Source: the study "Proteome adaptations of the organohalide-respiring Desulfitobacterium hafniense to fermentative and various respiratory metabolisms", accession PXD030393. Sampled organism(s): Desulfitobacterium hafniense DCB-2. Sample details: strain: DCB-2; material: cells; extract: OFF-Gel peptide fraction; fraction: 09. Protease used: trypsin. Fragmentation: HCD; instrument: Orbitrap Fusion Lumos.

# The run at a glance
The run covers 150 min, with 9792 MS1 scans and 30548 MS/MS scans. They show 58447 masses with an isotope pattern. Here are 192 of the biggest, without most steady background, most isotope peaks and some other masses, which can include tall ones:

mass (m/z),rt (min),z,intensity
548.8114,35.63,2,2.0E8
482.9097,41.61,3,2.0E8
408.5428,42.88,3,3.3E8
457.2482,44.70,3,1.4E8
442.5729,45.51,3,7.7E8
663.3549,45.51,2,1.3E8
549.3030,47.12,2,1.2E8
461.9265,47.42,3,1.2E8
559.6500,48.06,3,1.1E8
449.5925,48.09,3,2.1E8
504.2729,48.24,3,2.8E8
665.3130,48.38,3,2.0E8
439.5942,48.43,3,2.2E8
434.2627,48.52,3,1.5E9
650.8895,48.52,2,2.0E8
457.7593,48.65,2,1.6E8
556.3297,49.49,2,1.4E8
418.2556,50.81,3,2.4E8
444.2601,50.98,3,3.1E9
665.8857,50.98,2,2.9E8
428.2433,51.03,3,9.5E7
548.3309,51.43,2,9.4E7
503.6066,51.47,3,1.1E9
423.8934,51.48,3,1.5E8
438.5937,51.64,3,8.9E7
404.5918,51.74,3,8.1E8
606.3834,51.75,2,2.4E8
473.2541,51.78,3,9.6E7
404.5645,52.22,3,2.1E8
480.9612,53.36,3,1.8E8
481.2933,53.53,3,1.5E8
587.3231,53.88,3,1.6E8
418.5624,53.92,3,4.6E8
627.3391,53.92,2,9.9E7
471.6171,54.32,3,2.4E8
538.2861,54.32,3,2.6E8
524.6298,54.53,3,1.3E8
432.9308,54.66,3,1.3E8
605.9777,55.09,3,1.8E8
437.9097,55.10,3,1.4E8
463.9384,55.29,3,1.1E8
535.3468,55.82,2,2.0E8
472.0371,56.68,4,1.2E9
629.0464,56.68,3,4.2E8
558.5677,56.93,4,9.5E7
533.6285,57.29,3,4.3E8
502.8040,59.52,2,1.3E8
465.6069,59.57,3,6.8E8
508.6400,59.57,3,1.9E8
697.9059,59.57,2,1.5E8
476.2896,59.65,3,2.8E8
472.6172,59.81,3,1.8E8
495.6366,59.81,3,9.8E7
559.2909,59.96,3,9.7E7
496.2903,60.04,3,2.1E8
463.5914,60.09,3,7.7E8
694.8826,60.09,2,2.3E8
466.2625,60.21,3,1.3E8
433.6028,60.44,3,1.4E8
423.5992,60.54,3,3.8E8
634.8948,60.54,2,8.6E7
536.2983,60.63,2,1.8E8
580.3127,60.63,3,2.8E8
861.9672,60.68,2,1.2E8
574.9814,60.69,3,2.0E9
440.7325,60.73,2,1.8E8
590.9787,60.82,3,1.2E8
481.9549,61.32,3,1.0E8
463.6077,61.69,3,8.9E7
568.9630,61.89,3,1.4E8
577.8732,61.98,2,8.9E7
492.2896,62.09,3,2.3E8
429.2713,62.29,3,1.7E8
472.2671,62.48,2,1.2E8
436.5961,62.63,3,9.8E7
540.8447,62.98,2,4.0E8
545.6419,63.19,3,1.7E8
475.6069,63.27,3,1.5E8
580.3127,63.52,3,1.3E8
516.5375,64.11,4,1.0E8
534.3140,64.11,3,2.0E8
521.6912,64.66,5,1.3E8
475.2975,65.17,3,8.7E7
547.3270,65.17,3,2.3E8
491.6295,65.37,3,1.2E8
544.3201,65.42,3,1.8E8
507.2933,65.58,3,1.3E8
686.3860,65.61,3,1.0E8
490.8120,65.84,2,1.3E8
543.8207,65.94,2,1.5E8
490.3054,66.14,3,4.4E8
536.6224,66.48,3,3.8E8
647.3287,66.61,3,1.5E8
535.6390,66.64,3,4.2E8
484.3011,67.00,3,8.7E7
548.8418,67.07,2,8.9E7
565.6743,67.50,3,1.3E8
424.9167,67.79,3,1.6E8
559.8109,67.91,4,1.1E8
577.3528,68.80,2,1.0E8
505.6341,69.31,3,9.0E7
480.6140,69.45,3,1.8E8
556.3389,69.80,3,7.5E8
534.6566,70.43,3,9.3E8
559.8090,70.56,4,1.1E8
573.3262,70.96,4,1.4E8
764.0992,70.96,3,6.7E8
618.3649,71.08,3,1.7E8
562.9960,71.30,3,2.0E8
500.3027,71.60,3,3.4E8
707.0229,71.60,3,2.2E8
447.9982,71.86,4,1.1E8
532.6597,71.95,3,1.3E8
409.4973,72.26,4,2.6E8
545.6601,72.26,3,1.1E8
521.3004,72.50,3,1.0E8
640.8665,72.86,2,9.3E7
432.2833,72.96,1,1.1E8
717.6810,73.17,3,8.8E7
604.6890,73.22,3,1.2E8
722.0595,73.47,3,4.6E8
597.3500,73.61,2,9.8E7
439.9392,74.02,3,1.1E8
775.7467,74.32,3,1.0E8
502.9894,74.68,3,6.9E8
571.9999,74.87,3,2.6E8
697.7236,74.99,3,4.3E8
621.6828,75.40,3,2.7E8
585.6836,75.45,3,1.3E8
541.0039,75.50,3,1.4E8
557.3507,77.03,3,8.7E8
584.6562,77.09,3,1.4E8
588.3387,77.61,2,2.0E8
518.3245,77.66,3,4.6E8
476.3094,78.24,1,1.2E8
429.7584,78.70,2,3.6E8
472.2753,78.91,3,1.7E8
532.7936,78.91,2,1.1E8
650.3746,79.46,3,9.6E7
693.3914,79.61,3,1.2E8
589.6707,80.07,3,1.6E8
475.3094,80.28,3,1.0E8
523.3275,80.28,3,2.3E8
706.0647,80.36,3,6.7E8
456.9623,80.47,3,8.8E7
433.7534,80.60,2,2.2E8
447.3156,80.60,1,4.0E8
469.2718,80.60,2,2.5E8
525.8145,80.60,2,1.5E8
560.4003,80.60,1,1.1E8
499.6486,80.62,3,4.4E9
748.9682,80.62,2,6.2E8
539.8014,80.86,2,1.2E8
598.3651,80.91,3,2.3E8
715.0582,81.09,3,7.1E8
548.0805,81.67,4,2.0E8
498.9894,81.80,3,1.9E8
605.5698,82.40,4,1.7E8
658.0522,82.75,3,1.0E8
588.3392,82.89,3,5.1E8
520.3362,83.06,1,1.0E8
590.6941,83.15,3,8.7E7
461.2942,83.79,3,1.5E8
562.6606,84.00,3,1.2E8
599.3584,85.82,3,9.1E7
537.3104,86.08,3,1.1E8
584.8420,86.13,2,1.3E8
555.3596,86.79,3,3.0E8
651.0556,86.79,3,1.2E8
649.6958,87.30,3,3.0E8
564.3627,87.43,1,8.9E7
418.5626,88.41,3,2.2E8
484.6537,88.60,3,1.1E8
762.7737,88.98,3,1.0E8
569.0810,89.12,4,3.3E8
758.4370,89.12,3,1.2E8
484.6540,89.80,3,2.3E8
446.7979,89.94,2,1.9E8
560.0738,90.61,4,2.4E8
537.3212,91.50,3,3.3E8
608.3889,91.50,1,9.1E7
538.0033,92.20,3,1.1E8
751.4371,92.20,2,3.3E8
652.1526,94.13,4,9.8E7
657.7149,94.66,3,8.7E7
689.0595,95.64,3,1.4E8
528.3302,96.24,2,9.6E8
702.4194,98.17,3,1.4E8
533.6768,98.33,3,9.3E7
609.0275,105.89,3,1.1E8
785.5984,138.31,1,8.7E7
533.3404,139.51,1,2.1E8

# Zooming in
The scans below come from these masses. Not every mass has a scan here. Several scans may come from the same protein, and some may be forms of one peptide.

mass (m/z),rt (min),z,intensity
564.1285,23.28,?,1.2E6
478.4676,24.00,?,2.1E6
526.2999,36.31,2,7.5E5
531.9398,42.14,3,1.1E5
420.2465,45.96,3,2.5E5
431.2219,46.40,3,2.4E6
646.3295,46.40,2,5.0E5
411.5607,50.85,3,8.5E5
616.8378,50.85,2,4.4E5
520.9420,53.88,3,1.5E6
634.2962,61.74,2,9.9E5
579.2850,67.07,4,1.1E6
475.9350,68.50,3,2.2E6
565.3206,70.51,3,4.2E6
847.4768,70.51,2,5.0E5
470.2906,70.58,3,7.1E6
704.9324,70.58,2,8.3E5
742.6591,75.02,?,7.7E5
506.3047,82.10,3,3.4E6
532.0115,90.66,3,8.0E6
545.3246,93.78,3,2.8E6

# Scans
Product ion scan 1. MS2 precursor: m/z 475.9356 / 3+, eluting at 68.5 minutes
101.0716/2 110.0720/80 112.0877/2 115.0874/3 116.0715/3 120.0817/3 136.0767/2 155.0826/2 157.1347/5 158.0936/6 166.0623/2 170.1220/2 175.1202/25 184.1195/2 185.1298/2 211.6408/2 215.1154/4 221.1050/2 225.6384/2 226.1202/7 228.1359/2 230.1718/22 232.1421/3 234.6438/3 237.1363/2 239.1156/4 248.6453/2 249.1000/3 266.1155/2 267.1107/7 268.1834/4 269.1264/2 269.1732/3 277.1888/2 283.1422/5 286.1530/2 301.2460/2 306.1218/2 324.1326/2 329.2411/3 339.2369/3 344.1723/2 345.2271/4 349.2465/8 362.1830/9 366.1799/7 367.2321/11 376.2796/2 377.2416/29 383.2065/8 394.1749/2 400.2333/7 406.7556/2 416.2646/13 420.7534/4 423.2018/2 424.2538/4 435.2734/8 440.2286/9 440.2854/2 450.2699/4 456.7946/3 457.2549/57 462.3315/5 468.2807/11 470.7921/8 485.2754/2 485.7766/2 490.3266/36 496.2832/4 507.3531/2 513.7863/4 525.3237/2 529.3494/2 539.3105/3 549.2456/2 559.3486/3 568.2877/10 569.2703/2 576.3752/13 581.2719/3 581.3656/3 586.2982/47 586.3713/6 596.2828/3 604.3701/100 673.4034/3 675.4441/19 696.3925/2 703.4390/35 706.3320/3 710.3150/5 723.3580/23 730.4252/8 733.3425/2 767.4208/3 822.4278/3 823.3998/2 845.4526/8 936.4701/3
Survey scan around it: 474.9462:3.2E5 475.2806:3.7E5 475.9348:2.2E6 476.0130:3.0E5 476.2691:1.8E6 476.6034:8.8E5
Fragment annotation: 175.1202 -> y1, 400.2333 -> y3, 457.2549 -> y4, 586.2982 -> y5, 723.3580 -> y6, 362.1830 -> y6²⁺, 822.4278 -> y7, 936.4701 -> y8, 377.2416 -> b1, 490.3266 -> b2, 604.3701 -> b3, 703.4390 -> b4, 420.7534 -> b5²⁺, 485.2754 -> b6²⁺, 513.7863 -> b7²⁺, 158.0936 -> y1-NH3, 286.1530 -> y2-NH3, 383.2065 -> y3-NH3, 440.2286 -> y4-NH3, 568.2877 -> y5-H2O, 569.2703 -> y5-NH3, 706.3320 -> y6-NH3, 349.2465 -> a1, 462.3315 -> a2, 576.3752 -> a3, 675.4441 -> a4, 155.0826 -> GP internal, 226.1202 -> PQ internal, 228.1359 -> LN internal, 237.1363 -> VH internal, 239.1156 -> HE-CO internal, 249.1000 -> HE-H2O internal, 267.1107 -> HE internal, 283.1422 -> GPQ internal, 306.1218 -> HEG-H2O internal, 324.1326 -> HEG internal, 366.1799 -> VHE internal, 423.2018 -> VHEG internal, 101.0716 -> imm Q, 110.0720 -> imm H, 112.0877 -> imm R-NH3, 120.0817 -> imm F, 230.1718 -> cleaved tag, 485.7766 -> b6²⁺ M+1
Ranked matches:
1. [+229.1629]-FLNVHEGPQR (very strong, 99%)

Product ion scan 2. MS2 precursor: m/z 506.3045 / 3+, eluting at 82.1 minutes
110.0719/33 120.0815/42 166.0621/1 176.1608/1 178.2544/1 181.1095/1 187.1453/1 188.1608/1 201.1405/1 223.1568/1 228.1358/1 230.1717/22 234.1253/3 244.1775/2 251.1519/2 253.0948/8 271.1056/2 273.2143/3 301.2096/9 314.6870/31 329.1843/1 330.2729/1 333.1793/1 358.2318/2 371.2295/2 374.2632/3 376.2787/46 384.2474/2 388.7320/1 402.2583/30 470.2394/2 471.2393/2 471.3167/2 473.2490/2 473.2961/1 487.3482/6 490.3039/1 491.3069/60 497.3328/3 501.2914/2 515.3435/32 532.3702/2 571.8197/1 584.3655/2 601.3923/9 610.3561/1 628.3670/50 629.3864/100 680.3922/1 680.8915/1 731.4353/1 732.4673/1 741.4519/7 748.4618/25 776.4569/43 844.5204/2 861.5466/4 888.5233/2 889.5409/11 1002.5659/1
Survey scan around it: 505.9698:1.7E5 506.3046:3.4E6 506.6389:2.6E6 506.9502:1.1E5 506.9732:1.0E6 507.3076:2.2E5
Fragment annotation: 376.2787 -> y1, 491.3069 -> y2, 628.3670 -> y3, 314.6870 -> y3²⁺, 741.4519 -> y4, 371.2295 -> y4²⁺, 888.5233 -> y5, 1002.5659 -> y6, 301.2096 -> b1, 402.2583 -> b2, 515.3435 -> b3, 629.3864 -> b4, 776.4569 -> b5, 889.5409 -> b6, 473.2961 -> y2-H2O, 610.3561 -> y3-H2O, 384.2474 -> b2-H2O, 497.3328 -> b3-H2O, 273.2143 -> a1, 374.2632 -> a2, 487.3482 -> a3, 601.3923 -> a4, 748.4618 -> a5, 861.5466 -> a6, 223.1568 -> LH-CO internal, 228.1358 -> IN internal, 251.1519 -> LH internal, 253.0948 -> HD internal, 329.1843 -> TIN internal, 110.0719 -> imm H, 120.0815 -> imm F, 230.1717 -> cleaved tag
Ranked matches:
1. [+229.1629]-ATINFLHDK[+229.1629] (very strong, 99%)

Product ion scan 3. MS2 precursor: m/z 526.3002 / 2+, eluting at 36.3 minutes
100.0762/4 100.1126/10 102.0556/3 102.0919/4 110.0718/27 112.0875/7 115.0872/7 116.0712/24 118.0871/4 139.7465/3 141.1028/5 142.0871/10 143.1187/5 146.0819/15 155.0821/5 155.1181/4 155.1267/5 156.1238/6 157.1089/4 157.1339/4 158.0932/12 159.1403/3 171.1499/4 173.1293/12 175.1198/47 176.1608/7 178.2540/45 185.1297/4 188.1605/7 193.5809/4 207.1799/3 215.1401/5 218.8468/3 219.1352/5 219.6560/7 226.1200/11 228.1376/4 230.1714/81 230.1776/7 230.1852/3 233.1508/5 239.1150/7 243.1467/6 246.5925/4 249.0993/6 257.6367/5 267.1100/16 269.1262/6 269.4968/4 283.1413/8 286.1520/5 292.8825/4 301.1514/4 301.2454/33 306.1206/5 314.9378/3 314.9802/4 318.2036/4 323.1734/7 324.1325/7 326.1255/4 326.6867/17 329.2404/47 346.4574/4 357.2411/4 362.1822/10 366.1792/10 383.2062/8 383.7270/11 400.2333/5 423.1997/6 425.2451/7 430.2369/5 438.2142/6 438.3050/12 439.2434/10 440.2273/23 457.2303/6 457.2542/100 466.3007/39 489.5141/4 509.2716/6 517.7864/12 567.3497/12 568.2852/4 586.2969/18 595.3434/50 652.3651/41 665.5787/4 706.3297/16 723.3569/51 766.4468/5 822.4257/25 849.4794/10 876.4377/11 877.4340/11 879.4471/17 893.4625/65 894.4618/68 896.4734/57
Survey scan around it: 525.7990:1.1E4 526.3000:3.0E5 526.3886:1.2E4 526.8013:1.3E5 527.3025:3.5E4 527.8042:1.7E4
Against scan 1, the neutral mass is about 374.20 Da lighter. The peaks in common include scan 1's y1, y3, y4, y5, y6 and y6²⁺. Shifted by that mass, divided by the ion's charge: that scan's b4 to 329.2404 (b1 here), b7²⁺ to 326.6867 (b4²⁺ here).
Fragment annotation: 175.1198 -> y1, 400.2333 -> y3, 457.2542 -> y4, 586.2969 -> y5, 723.3569 -> y6, 362.1822 -> y6²⁺, 329.2404 -> b1, 466.3007 -> b2, 595.3434 -> b3, 652.3651 -> b4, 326.6867 -> b4²⁺, 439.2434 -> b6²⁺, 157.1089 -> y1-H2O, 158.0932 -> y1-NH3, 286.1520 -> y2-NH3, 383.2062 -> y3-NH3, 440.2273 -> y4-NH3, 568.2852 -> y5-H2O, 706.3297 -> y6-NH3, 430.2369 -> b6-H2O²⁺, 301.2454 -> a1, 438.3050 -> a2, 567.3497 -> a3, 517.7864 -> p-NH3²⁺, 155.0821 -> GP internal, 226.1200 -> PQ internal, 239.1150 -> HE-CO internal, 249.0993 -> HE-H2O internal, 267.1100 -> HE internal, 283.1413 -> GPQ internal, 306.1206 -> HEG-H2O internal, 324.1325 -> HEG internal, 102.0556 -> imm E, 110.0718 -> imm H, 112.0875 -> imm R-NH3, 230.1714 -> cleaved tag
Ranked matches:
1. [+229.1629]-VHEGPQR (strong, 95%)

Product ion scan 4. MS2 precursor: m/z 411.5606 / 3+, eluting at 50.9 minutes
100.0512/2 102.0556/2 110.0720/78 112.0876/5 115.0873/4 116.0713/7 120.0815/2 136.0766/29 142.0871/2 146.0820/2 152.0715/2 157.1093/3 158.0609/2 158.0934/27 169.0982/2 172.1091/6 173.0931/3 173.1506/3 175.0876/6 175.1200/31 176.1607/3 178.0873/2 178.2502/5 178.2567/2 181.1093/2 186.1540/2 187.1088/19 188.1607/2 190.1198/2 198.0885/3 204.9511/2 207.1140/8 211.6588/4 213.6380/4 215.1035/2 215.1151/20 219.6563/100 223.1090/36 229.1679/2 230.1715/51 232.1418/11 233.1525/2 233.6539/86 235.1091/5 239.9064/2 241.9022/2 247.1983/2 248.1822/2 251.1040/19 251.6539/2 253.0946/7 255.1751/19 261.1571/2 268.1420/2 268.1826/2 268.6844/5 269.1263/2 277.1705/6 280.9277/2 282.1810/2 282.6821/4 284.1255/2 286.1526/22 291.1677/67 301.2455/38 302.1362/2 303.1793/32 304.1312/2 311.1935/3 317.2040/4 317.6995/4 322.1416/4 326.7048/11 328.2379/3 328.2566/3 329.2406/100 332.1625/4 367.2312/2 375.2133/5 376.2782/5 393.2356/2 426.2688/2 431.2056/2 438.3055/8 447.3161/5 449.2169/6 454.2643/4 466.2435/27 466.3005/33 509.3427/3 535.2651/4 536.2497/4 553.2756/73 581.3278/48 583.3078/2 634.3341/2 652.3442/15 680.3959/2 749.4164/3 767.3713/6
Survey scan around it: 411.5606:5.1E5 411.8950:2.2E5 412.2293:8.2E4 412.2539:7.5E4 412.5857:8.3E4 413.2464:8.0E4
Fragment annotation: 175.1200 -> y1, 232.1418 -> y2, 303.1793 -> y3, 466.2435 -> y4, 553.2756 -> y5, 652.3442 -> y6, 767.3713 -> y7, 329.2406 -> b1, 466.3005 -> b2, 233.6539 -> b2²⁺, 581.3278 -> b3, 291.1677 -> b3²⁺, 680.3959 -> b4, 157.1093 -> y1-H2O, 158.0934 -> y1-NH3, 215.1151 -> y2-NH3, 286.1526 -> y3-NH3, 449.2169 -> y4-NH3, 535.2651 -> y5-H2O, 536.2497 -> y5-NH3, 634.3341 -> y6-H2O, 749.4164 -> b5-H2O, 375.2133 -> b5-H2O²⁺, 301.2455 -> a1, 438.3055 -> a2, 169.0982 -> VS-H2O internal, 187.1088 -> VS internal, 207.1140 -> YA-CO internal, 215.1035 -> DV internal, 223.1090 -> SY-CO internal, 235.1091 -> YA internal, 251.1040 -> SY internal, 253.0946 -> HD internal, 284.1255 -> DVS-H2O internal, 302.1362 -> DVS internal, 304.1312 -> SYA-H2O internal, 322.1416 -> SYA internal, 110.0720 -> imm H, 112.0876 -> imm R-NH3, 136.0766 -> imm Y, 230.1715 -> cleaved tag
Ranked matches:
1. [+229.1629]-VHDVSYAGR (very strong, 99%)

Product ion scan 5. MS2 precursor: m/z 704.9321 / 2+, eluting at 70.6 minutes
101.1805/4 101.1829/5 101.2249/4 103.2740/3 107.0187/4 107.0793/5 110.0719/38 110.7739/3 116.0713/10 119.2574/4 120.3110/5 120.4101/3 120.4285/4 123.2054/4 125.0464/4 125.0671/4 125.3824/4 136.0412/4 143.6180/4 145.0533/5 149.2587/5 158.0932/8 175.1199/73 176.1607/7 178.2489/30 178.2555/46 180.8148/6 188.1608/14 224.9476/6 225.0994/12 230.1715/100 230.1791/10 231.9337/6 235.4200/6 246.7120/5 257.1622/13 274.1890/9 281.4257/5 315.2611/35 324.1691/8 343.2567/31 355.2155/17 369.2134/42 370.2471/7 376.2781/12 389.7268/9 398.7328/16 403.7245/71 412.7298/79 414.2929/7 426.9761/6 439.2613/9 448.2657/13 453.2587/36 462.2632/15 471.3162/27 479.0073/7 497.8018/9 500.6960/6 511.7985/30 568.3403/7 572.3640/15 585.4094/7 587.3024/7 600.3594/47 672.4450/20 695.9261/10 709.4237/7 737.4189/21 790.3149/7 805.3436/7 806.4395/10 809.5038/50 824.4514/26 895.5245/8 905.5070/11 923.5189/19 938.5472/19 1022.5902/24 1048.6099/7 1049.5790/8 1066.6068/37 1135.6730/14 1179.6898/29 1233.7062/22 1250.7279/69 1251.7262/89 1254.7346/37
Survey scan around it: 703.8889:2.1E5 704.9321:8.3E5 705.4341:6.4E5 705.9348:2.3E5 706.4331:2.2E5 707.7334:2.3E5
Fragment annotation: 175.1199 -> y1, 274.1890 -> y2, 585.4094 -> y5, 672.4450 -> y6, 809.5038 -> y7, 938.5472 -> y8, 1066.6068 -> y9, 343.2567 -> b1, 471.3162 -> b2, 600.3594 -> b3, 737.4189 -> b4, 824.4514 -> b5, 412.7298 -> b5²⁺, 923.5189 -> b6, 462.2632 -> b6²⁺, 1022.5902 -> b7, 511.7985 -> b7²⁺, 1135.6730 -> b8, 568.3403 -> b8²⁺, 158.0932 -> y1-NH3, 257.1622 -> y2-NH3, 370.2471 -> y3-NH3, 1049.5790 -> y9-NH3, 806.4395 -> b5-H2O, 403.7245 -> b5-H2O²⁺, 905.5070 -> b6-H2O, 453.2587 -> b6-H2O²⁺, 315.2611 -> a1, 572.3640 -> a3, 709.4237 -> a4, 895.5245 -> a6, 695.9261 -> p-H2O²⁺, 225.0994 -> HS internal, 324.1691 -> HSV internal, 110.0719 -> imm H, 230.1715 -> cleaved tag
Ranked matches:
1. [+229.1629]-LQEHSVVLVR (very strong, 99%)

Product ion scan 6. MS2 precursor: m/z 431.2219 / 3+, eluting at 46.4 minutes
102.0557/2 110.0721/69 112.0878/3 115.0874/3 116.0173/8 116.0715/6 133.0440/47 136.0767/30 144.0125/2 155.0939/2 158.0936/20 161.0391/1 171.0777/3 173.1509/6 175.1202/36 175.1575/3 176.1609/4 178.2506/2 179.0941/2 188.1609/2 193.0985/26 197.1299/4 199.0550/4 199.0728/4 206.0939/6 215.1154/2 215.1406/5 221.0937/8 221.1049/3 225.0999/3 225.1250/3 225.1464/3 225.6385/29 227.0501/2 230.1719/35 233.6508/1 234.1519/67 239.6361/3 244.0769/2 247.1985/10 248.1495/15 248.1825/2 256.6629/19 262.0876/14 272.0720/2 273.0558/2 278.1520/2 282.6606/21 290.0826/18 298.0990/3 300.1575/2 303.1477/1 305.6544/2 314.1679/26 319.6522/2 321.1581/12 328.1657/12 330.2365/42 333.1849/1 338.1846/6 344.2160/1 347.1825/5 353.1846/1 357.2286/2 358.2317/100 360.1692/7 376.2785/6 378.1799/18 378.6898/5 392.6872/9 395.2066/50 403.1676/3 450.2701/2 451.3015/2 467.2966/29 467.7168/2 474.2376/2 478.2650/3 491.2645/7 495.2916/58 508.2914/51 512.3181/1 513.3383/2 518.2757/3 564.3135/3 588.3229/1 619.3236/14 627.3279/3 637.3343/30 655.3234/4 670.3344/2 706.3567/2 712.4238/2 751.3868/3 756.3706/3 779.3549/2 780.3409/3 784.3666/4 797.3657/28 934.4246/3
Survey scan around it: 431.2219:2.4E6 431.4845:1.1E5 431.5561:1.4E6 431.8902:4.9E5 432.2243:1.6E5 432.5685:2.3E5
Fragment annotation: 175.1202 -> y1, 338.1846 -> y2, 395.2066 -> y3, 508.2914 -> y4, 637.3343 -> y5, 797.3657 -> y6, 934.4246 -> y7, 467.7168 -> y7²⁺, 358.2317 -> b1, 495.2916 -> b2, 248.1495 -> b2²⁺, 655.3234 -> b3, 328.1657 -> b3²⁺, 784.3666 -> b4, 392.6872 -> b4²⁺, 158.0936 -> y1-NH3, 321.1581 -> y2-NH3, 378.1799 -> y3-NH3, 491.2645 -> y4-NH3, 619.3236 -> y5-H2O, 779.3549 -> y6-H2O, 780.3409 -> y6-NH3, 478.2650 -> b2-NH3, 239.6361 -> b2-NH3²⁺, 319.6522 -> b3-NH3²⁺, 330.2365 -> a1, 467.2966 -> a2, 627.3279 -> a3, 756.3706 -> a4, 193.0985 -> GY-CO internal, 221.0937 -> GY internal, 262.0876 -> C[+57.0215]E-CO internal, 272.0720 -> C[+57.0215]E-H2O internal, 290.0826 -> C[+57.0215]E internal, 298.0990 -> HC[+57.0215] internal, 300.1575 -> EIG internal, 403.1676 -> C[+57.0215]EI internal, 102.0557 -> imm E, 110.0721 -> imm H, 112.0878 -> imm R-NH3, 133.0440 -> imm C(cam), 136.0767 -> imm Y, 230.1719 -> cleaved tag
Ranked matches:
1. [+229.1629]-QHC[+57.0215]EIGYR (very strong, 99%)

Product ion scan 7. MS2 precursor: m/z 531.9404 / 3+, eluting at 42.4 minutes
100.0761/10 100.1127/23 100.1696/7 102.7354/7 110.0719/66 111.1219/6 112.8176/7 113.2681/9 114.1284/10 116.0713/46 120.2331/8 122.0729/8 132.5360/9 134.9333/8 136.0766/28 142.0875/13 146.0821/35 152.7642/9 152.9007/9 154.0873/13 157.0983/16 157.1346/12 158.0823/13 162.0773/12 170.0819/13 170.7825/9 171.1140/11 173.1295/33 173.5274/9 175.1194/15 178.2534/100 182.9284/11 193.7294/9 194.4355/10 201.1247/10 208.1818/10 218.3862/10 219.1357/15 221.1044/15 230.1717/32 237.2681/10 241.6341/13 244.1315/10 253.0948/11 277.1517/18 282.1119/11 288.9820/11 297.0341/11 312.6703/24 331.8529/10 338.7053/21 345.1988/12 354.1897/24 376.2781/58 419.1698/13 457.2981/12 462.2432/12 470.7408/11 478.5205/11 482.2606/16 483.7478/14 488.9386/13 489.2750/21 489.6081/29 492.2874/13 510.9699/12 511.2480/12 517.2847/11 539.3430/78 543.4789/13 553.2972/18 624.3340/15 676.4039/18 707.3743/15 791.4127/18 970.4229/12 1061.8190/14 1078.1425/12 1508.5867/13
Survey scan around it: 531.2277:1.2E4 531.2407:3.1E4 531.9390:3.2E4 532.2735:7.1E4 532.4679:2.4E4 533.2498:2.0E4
Fragment annotation: 376.2781 -> y1, 539.3430 -> y2, 676.4039 -> y3, 338.7053 -> y3²⁺, 345.1988 -> b1, 482.2606 -> b2, 241.6341 -> b2²⁺, 553.2972 -> b3, 277.1517 -> b3²⁺, 624.3340 -> b4, 312.6703 -> b4²⁺, 707.3743 -> b5-CH4SO, 110.0719 -> imm H, 136.0766 -> imm Y, 230.1717 -> cleaved tag
Ranked matches:
1. [+229.1629]-DHAAM[+15.9949]M[+15.9949]HYK[+229.1629] (very strong, 99%)

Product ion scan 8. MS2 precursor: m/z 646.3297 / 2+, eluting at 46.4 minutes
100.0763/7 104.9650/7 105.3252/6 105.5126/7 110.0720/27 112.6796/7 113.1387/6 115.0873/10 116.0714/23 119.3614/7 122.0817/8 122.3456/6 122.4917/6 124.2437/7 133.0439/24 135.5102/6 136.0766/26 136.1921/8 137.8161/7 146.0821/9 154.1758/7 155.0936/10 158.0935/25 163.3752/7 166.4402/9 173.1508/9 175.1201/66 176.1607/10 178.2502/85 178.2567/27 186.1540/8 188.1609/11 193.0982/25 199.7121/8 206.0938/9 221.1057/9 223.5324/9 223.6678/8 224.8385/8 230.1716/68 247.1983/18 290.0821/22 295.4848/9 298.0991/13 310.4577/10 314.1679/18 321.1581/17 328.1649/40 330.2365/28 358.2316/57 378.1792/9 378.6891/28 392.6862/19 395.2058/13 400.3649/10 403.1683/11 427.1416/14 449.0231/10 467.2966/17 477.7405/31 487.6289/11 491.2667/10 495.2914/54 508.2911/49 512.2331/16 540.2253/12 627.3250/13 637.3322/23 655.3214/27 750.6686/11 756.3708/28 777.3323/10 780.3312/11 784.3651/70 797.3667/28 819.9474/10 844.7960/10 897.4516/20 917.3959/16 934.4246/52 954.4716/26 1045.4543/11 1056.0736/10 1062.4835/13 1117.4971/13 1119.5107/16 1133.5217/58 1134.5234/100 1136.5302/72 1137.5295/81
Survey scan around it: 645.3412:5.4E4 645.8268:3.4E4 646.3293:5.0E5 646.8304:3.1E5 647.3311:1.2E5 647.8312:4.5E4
The same neutral mass as scan 6, in a different charge state and at about the same time. Recurring here: scan 6's b4, b4²⁺, y1, y3, y4, y5, y6 and y7.
Fragment annotation: 175.1201 -> y1, 395.2058 -> y3, 508.2911 -> y4, 637.3322 -> y5, 797.3667 -> y6, 934.4246 -> y7, 358.2316 -> b1, 495.2914 -> b2, 655.3214 -> b3, 784.3651 -> b4, 392.6862 -> b4²⁺, 897.4516 -> b5, 954.4716 -> b6, 477.7405 -> b6²⁺, 158.0935 -> y1-NH3, 321.1581 -> y2-NH3, 378.1792 -> y3-NH3, 491.2667 -> y4-NH3, 917.3959 -> y7-NH3, 330.2365 -> a1, 467.2966 -> a2, 627.3250 -> a3, 756.3708 -> a4, 403.1683 -> C[+57.0215]EI internal, 427.1416 -> HC[+57.0215]E internal, 540.2253 -> HC[+57.0215]EI internal, 110.0720 -> imm H, 133.0439 -> imm C(cam), 136.0766 -> imm Y, 230.1716 -> cleaved tag
Ranked matches:
1. [+229.1629]-QHC[+57.0215]EIGYR (very strong, 99%)

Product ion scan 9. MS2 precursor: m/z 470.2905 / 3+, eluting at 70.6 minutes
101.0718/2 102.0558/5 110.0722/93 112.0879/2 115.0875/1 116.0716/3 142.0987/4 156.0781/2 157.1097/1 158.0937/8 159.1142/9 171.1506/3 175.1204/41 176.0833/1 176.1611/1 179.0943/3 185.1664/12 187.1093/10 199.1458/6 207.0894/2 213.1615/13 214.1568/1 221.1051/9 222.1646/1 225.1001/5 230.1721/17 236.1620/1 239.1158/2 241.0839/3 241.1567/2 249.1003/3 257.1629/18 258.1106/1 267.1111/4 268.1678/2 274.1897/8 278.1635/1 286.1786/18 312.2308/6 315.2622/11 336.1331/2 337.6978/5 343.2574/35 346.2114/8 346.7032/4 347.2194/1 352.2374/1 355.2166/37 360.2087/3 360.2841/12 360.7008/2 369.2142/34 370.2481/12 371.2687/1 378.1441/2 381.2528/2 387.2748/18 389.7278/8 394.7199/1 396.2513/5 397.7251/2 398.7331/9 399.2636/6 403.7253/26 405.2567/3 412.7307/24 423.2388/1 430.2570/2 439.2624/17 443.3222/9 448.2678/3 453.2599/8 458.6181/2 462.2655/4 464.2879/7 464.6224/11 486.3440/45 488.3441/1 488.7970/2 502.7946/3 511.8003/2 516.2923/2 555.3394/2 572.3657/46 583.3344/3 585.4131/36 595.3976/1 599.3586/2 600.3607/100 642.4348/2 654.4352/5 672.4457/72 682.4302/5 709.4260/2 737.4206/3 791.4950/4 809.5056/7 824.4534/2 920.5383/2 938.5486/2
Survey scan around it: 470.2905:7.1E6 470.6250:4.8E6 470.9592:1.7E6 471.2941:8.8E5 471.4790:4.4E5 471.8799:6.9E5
The same neutral mass as scan 5, in a different charge state and at about the same time. Recurring here: that scan's b6²⁺, b7²⁺, y1, y2, y5, y6, y7 and y8.
Fragment annotation: 175.1204 -> y1, 274.1897 -> y2, 387.2748 -> y3, 486.3440 -> y4, 585.4131 -> y5, 672.4457 -> y6, 809.5056 -> y7, 405.2567 -> y7²⁺, 938.5486 -> y8, 343.2574 -> b1, 600.3607 -> b3, 737.4206 -> b4, 369.2142 -> b4²⁺, 824.4534 -> b5, 412.7307 -> b5²⁺, 462.2655 -> b6²⁺, 511.8003 -> b7²⁺, 157.1097 -> y1-H2O, 158.0937 -> y1-NH3, 257.1629 -> y2-NH3, 370.2481 -> y3-NH3, 654.4352 -> y6-H2O, 791.4950 -> y7-H2O, 396.2513 -> y7-H2O²⁺, 920.5383 -> y8-H2O, 583.3344 -> b3-NH3, 360.2087 -> b4-H2O²⁺, 360.7008 -> b4-NH3²⁺, 403.7253 -> b5-H2O²⁺, 453.2599 -> b6-H2O²⁺, 502.7946 -> b7-H2O²⁺, 315.2622 -> a1, 443.3222 -> a2, 572.3657 -> a3, 709.4260 -> a4, 464.2879 -> p-H2O³⁺, 159.1142 -> SV-CO internal, 171.1506 -> VV-CO internal, 185.1664 -> VL-CO internal, 187.1093 -> SV internal, 199.1458 -> VV internal, 207.0894 -> HS-H2O internal, 213.1615 -> VL internal, 225.1001 -> HS internal, 239.1158 -> EH-CO internal, 249.1003 -> EH-H2O internal, 258.1106 -> QE internal, 267.1111 -> EH internal, 268.1678 -> SVV-H2O internal, 286.1786 -> SVV internal, 312.2308 -> VVL internal, 399.2636 -> SVVL internal, 423.2388 -> HSVV internal, 101.0718 -> imm Q, 102.0558 -> imm E, 110.0722 -> imm H, 112.0879 -> imm R-NH3, 230.1721 -> cleaved tag, 464.6224 -> p-H2O³⁺ M+1
Ranked matches:
1. [+229.1629]-LQEHSVVLVR (very strong, 99%)

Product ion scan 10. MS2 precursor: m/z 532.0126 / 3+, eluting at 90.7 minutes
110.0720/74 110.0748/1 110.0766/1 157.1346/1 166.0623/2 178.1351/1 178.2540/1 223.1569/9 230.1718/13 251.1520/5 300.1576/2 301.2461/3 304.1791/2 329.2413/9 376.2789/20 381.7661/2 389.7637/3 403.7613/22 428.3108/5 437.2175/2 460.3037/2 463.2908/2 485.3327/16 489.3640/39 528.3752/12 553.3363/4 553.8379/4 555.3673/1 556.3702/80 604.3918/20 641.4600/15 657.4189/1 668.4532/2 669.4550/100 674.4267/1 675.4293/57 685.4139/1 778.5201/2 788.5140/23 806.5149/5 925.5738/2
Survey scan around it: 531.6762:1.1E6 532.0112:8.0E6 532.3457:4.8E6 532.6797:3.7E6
Fragment annotation: 376.2789 -> y1, 489.3640 -> y2, 604.3918 -> y3, 675.4293 -> y4, 788.5140 -> y5, 925.5738 -> y6, 463.2908 -> y6²⁺, 329.2413 -> b1, 428.3108 -> b2, 485.3327 -> b3, 556.3702 -> b4, 669.4550 -> b5, 806.5149 -> b6, 403.7613 -> b6²⁺, 460.3037 -> b7²⁺, 553.3363 -> b9²⁺, 657.4189 -> y4-H2O, 301.2461 -> a1, 528.3752 -> a4, 641.4600 -> a5, 778.5201 -> a6, 223.1569 -> IH-CO internal, 251.1520 -> IH internal, 300.1576 -> IAD internal, 437.2175 -> HIAD internal, 110.0720 -> imm H, 230.1718 -> cleaved tag, 553.8379 -> b9²⁺ M+1
Ranked matches:
1. [+229.1629]-VVGAIHIADIK[+229.1629] (very strong, 99%)

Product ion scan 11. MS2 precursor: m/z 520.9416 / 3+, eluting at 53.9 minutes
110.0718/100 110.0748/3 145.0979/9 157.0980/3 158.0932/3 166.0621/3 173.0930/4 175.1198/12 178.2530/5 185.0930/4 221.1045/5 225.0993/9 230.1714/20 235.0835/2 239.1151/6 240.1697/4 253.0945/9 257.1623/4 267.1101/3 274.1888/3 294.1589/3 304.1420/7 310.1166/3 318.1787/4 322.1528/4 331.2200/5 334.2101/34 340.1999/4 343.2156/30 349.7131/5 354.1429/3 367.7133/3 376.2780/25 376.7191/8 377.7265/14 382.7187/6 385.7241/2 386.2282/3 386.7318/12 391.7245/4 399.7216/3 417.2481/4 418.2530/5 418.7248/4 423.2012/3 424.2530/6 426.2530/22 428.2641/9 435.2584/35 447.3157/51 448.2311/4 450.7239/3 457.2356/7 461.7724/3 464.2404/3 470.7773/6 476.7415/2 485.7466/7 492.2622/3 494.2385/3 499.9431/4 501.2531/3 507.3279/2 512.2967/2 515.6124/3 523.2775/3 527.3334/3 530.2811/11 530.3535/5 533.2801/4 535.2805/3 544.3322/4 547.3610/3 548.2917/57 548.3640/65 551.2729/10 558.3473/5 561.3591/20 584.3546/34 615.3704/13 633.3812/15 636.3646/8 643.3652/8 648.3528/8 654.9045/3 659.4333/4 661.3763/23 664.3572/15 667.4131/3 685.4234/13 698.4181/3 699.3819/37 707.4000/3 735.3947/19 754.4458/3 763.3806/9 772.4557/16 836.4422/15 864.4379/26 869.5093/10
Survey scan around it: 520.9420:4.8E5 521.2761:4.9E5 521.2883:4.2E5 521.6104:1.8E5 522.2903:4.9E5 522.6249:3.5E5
Fragment annotation: -
Ranked matches: none found

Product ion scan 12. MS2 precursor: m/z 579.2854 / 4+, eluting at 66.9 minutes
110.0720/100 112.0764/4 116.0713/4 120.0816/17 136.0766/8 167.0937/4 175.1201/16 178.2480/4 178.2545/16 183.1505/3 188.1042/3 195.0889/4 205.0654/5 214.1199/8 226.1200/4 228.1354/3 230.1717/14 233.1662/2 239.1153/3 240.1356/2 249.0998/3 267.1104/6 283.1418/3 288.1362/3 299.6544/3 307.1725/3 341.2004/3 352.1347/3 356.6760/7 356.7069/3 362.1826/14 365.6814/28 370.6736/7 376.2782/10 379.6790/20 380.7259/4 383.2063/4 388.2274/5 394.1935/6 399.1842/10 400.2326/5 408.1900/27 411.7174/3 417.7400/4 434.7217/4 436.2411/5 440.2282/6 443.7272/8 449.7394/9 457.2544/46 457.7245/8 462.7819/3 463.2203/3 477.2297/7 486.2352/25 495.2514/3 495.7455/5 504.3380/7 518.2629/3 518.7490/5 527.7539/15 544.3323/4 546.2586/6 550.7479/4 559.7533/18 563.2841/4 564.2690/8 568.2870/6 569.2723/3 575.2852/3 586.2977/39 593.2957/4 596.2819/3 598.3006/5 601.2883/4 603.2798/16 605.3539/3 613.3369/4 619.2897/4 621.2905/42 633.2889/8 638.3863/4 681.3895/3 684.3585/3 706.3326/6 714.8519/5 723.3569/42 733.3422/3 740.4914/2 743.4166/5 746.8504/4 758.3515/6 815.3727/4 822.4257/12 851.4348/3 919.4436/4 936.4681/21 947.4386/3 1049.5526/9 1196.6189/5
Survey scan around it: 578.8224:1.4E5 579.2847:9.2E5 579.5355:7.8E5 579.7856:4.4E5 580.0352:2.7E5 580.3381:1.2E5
Fragment annotation: -
Ranked matches: unidentified

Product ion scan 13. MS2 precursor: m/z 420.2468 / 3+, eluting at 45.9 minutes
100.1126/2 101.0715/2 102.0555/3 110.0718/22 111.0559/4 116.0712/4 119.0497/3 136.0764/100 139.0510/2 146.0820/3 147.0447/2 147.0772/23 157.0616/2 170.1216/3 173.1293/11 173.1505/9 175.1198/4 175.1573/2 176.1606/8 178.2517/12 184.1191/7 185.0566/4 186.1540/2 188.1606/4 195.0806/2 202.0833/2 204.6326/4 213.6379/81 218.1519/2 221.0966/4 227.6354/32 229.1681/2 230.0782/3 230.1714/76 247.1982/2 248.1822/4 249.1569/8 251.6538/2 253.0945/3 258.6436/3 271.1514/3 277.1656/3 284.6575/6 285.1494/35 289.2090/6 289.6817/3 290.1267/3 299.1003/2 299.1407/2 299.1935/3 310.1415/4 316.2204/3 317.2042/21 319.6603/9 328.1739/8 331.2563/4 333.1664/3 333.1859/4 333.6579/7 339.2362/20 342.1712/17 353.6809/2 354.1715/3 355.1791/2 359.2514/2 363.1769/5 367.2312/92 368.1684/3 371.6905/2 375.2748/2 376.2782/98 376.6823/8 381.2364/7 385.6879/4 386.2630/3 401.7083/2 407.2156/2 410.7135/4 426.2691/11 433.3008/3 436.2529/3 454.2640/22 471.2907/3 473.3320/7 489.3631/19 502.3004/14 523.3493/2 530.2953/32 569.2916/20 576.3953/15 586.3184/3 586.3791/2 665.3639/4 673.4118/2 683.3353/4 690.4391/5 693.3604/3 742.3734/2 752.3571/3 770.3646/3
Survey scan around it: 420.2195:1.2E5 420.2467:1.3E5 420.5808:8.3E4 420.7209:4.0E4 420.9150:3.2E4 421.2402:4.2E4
Fragment annotation: 376.2782 -> y1, 489.3631 -> y2, 576.3953 -> y3, 690.4391 -> y4, 317.2042 -> b1, 454.2640 -> b2, 227.6354 -> b2²⁺, 569.2916 -> b3, 285.1494 -> b3²⁺, 683.3353 -> b4, 342.1712 -> b4²⁺, 770.3646 -> b5, 385.6879 -> b5²⁺, 359.2514 -> y1-NH3, 673.4118 -> y4-NH3, 436.2529 -> b2-H2O, 333.1664 -> b4-H2O²⁺, 333.6579 -> b4-NH3²⁺, 752.3571 -> b5-H2O, 376.6823 -> b5-H2O²⁺, 289.2090 -> a1, 426.2691 -> a2, 742.3734 -> a5, 110.0718 -> imm H, 230.1714 -> cleaved tag
Ranked matches:
1. [+229.1629]-SHDNSIK[+229.1629] (very strong, 99%)

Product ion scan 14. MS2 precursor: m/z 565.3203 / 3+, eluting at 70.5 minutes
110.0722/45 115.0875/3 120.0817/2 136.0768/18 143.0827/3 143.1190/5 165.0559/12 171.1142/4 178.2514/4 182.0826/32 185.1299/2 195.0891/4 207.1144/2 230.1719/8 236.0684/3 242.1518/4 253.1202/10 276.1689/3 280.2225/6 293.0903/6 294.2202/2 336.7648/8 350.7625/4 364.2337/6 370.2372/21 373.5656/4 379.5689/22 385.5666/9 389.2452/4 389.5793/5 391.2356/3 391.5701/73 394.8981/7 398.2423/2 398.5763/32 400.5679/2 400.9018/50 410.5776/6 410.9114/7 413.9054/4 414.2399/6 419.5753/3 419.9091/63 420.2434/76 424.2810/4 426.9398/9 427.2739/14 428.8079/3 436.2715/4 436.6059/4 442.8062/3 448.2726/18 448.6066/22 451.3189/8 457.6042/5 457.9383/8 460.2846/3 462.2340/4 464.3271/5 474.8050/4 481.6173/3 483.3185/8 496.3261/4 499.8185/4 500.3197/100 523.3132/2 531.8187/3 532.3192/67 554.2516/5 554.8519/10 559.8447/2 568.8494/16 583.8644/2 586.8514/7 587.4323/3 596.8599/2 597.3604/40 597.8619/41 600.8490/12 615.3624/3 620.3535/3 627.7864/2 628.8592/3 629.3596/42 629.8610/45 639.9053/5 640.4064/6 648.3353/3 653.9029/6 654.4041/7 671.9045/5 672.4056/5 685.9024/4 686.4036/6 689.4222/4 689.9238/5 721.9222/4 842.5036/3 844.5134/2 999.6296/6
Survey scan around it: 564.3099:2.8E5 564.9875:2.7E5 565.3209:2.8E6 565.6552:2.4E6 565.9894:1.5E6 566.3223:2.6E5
Fragment annotation: 182.0826 -> y1, 253.1202 -> y2, 587.4323 -> b1, 294.2202 -> b1²⁺, 350.7625 -> b2²⁺, 424.2810 -> b3²⁺, 474.8050 -> b4²⁺, 532.3192 -> b5²⁺, 600.8490 -> b6²⁺, 629.3596 -> b7²⁺, 685.9024 -> b8²⁺, 999.6296 -> b5-CH4SO, 523.3132 -> b5-H2O²⁺, 620.3535 -> b7-H2O²⁺, 242.1518 -> GLA internal, 110.0722 -> imm H, 136.0768 -> imm Y, 230.1719 -> cleaved tag, 629.8610 -> b7²⁺ M+1
Ranked matches:
1. [+229.1629]-K[+229.1629]LM[+15.9949]TDHGLAAY (very strong, 99%)

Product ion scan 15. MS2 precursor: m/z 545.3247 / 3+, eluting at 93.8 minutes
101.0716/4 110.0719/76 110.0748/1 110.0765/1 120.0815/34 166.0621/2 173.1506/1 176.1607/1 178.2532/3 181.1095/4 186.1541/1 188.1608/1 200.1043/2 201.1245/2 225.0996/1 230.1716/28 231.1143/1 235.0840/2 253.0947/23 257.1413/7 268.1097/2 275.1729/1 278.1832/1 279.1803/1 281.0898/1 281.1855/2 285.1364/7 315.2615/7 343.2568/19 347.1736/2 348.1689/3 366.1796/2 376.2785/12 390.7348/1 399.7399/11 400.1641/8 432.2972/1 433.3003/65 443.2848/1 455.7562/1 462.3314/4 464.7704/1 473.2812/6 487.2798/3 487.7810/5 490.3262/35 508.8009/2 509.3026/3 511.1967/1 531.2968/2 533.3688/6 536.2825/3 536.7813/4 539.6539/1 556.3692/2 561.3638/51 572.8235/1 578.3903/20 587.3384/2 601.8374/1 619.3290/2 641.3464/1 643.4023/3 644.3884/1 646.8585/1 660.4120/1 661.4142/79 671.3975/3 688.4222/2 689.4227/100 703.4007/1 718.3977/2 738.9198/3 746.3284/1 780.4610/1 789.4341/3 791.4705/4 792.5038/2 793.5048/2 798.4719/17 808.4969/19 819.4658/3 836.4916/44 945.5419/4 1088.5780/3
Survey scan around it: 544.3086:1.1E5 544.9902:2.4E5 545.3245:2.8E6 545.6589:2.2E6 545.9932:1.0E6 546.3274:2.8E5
Fragment annotation: 376.2785 -> y1, 433.3003 -> y2, 661.4142 -> y4, 798.4719 -> y5, 399.7399 -> y5²⁺, 945.5419 -> y6, 572.8235 -> y8²⁺, 343.2568 -> b1, 490.3262 -> b2, 561.3638 -> b3, 689.4227 -> b4, 836.4916 -> b5, 487.2798 -> b6²⁺, 1088.5780 -> b7, 643.4023 -> y4-H2O, 644.3884 -> y4-NH3, 780.4610 -> y5-H2O, 390.7348 -> y5-H2O²⁺, 819.4658 -> b5-NH3, 536.2825 -> b7-NH3²⁺, 315.2615 -> a1, 462.3314 -> a2, 533.3688 -> a3, 808.4969 -> a5, 539.6539 -> p-NH3³⁺, 200.1043 -> AQ internal, 225.0996 -> HD-CO internal, 253.0947 -> HD internal, 257.1413 -> FH-CO internal, 285.1364 -> FH internal, 347.1736 -> FAQ internal, 366.1796 -> HDI internal, 400.1641 -> FHD internal, 101.0716 -> imm Q, 110.0719 -> imm H, 120.0815 -> imm F, 230.1716 -> cleaved tag
Ranked matches:
1. [+229.1629]-LFAQFHDIGK[+229.1629] (very strong, 99%)

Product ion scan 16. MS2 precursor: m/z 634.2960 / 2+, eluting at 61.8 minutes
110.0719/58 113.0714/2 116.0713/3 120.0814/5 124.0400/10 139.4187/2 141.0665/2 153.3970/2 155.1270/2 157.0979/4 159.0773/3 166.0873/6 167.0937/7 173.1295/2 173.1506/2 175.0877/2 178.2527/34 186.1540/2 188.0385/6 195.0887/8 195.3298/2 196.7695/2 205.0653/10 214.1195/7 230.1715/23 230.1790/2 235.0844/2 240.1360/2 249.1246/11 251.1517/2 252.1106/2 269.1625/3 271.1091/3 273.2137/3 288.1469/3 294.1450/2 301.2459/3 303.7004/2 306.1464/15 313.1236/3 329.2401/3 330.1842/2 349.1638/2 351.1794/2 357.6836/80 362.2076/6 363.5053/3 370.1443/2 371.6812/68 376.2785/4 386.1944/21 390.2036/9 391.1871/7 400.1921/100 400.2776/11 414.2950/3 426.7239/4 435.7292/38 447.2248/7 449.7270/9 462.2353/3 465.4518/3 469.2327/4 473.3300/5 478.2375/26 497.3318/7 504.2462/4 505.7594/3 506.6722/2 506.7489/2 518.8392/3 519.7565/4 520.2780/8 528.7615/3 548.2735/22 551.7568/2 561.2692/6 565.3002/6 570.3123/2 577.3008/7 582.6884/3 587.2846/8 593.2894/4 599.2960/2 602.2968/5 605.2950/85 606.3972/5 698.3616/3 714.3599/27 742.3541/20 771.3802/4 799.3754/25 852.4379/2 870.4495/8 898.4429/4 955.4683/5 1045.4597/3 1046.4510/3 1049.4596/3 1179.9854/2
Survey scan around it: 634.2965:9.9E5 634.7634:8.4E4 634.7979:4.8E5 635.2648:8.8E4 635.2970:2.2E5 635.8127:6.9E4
Fragment annotation: 166.0873 -> y1, 313.1236 -> y2, 370.1443 -> y3, 390.2036 -> b1, 447.2248 -> b2, 548.2735 -> b3, 605.2950 -> b4, 742.3541 -> b5, 371.6812 -> b5²⁺, 799.3754 -> b6, 400.1921 -> b6²⁺, 898.4429 -> b7, 449.7270 -> b7²⁺, 955.4683 -> b8, 478.2375 -> b8²⁺, 551.7568 -> b9²⁺, 249.1246 -> y2-CH4SO, 306.1464 -> y3-CH4SO, 462.2353 -> y5-CH4SO, 599.2960 -> y6-CH4SO, 587.2846 -> b4-H2O, 391.1871 -> b6-H2O²⁺, 469.2327 -> b8-H2O²⁺, 362.2076 -> a1, 520.2780 -> a3, 577.3008 -> a4, 714.3599 -> a5, 771.3802 -> a6, 870.4495 -> a7, 602.2968 -> p-CH4SO²⁺, 141.0665 -> GT-H2O internal, 157.0979 -> GV internal, 159.0773 -> GT internal, 167.0937 -> GH-CO internal, 195.0887 -> GH internal, 205.0653 -> GM[+15.9949] internal, 214.1195 -> GVG internal, 252.1106 -> GHG internal, 351.1794 -> GHGV internal, 110.0719 -> imm H, 120.0814 -> imm F, 230.1715 -> cleaved tag
Ranked matches:
1. [+229.1629]-C[+57.0215]GTGHGVGM[+15.9949]F (very strong, 99%)

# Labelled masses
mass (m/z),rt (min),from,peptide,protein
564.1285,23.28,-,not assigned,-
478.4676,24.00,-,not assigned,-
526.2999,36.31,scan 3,[+229.1629]-VHEGPQR,Peptidase M24 (B8FWU0)
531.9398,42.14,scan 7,[+229.1629]-DHAAM[+15.9949]M[+15.9949]HYK[+229.1629],Peptidase M24 (B8FWU0)
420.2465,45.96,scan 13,[+229.1629]-SHDNSIK[+229.1629],"Phosphonate ABC transporter, periplasmic phosphonate-binding protein (B8G135)"
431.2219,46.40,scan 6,[+229.1629]-QHC[+57.0215]EIGYR,Diguanylate cyclase and metal dependent phosphohydrolase (B8FWR8)
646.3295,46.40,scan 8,[+229.1629]-QHC[+57.0215]EIGYR,Diguanylate cyclase and metal dependent phosphohydrolase (B8FWR8)
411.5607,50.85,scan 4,[+229.1629]-VHDVSYAGR,Peptidase M24 (B8FWU0)
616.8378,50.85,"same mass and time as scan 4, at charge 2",[+229.1629]-VHDVSYAGR,Peptidase M24 (B8FWU0)
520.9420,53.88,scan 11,not assigned,-
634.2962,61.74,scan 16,[+229.1629]-C[+57.0215]GTGHGVGM[+15.9949]F,Peptidase M24 (B8FWU0)
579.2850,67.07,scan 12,not assigned,-
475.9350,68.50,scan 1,[+229.1629]-FLNVHEGPQR,Peptidase M24 (B8FWU0)
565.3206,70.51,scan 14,[+229.1629]-K[+229.1629]LM[+15.9949]TDHGLAAY,Peptidase M24 (B8FWU0)
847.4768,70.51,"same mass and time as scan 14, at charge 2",[+229.1629]-K[+229.1629]LM[+15.9949]TDHGLAAY,Peptidase M24 (B8FWU0)
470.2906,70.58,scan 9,[+229.1629]-LQEHSVVLVR,rpsL
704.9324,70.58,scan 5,[+229.1629]-LQEHSVVLVR,rpsL
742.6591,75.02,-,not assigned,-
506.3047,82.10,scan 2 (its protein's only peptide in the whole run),[+229.1629]-ATINFLHDK[+229.1629],DinB-like domain-containing protein (B8FTJ5) (rests on one peptide)
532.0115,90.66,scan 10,[+229.1629]-VVGAIHIADIK[+229.1629],Diguanylate cyclase and metal dependent phosphohydrolase (B8FWR8)
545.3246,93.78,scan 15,[+229.1629]-LFAQFHDIGK[+229.1629],Diguanylate cyclase and metal dependent phosphohydrolase (B8FWR8)

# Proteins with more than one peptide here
- Scans 1, 3, 4, 7, 14 and 16: 6 peptides of Peptidase M24 (Dhaf_4587, B8FWU0). These scans cover residues 12-22, 159-167, 369-377 and 465-483 of its 590 residues.
- Scans 6, 8, 10 and 15: 3 peptides of Diguanylate cyclase and metal dependent phosphohydrolase (Dhaf_4565, B8FWR8). These scans cover residues 150-160, 702-711 and 735-742 of its 833 residues.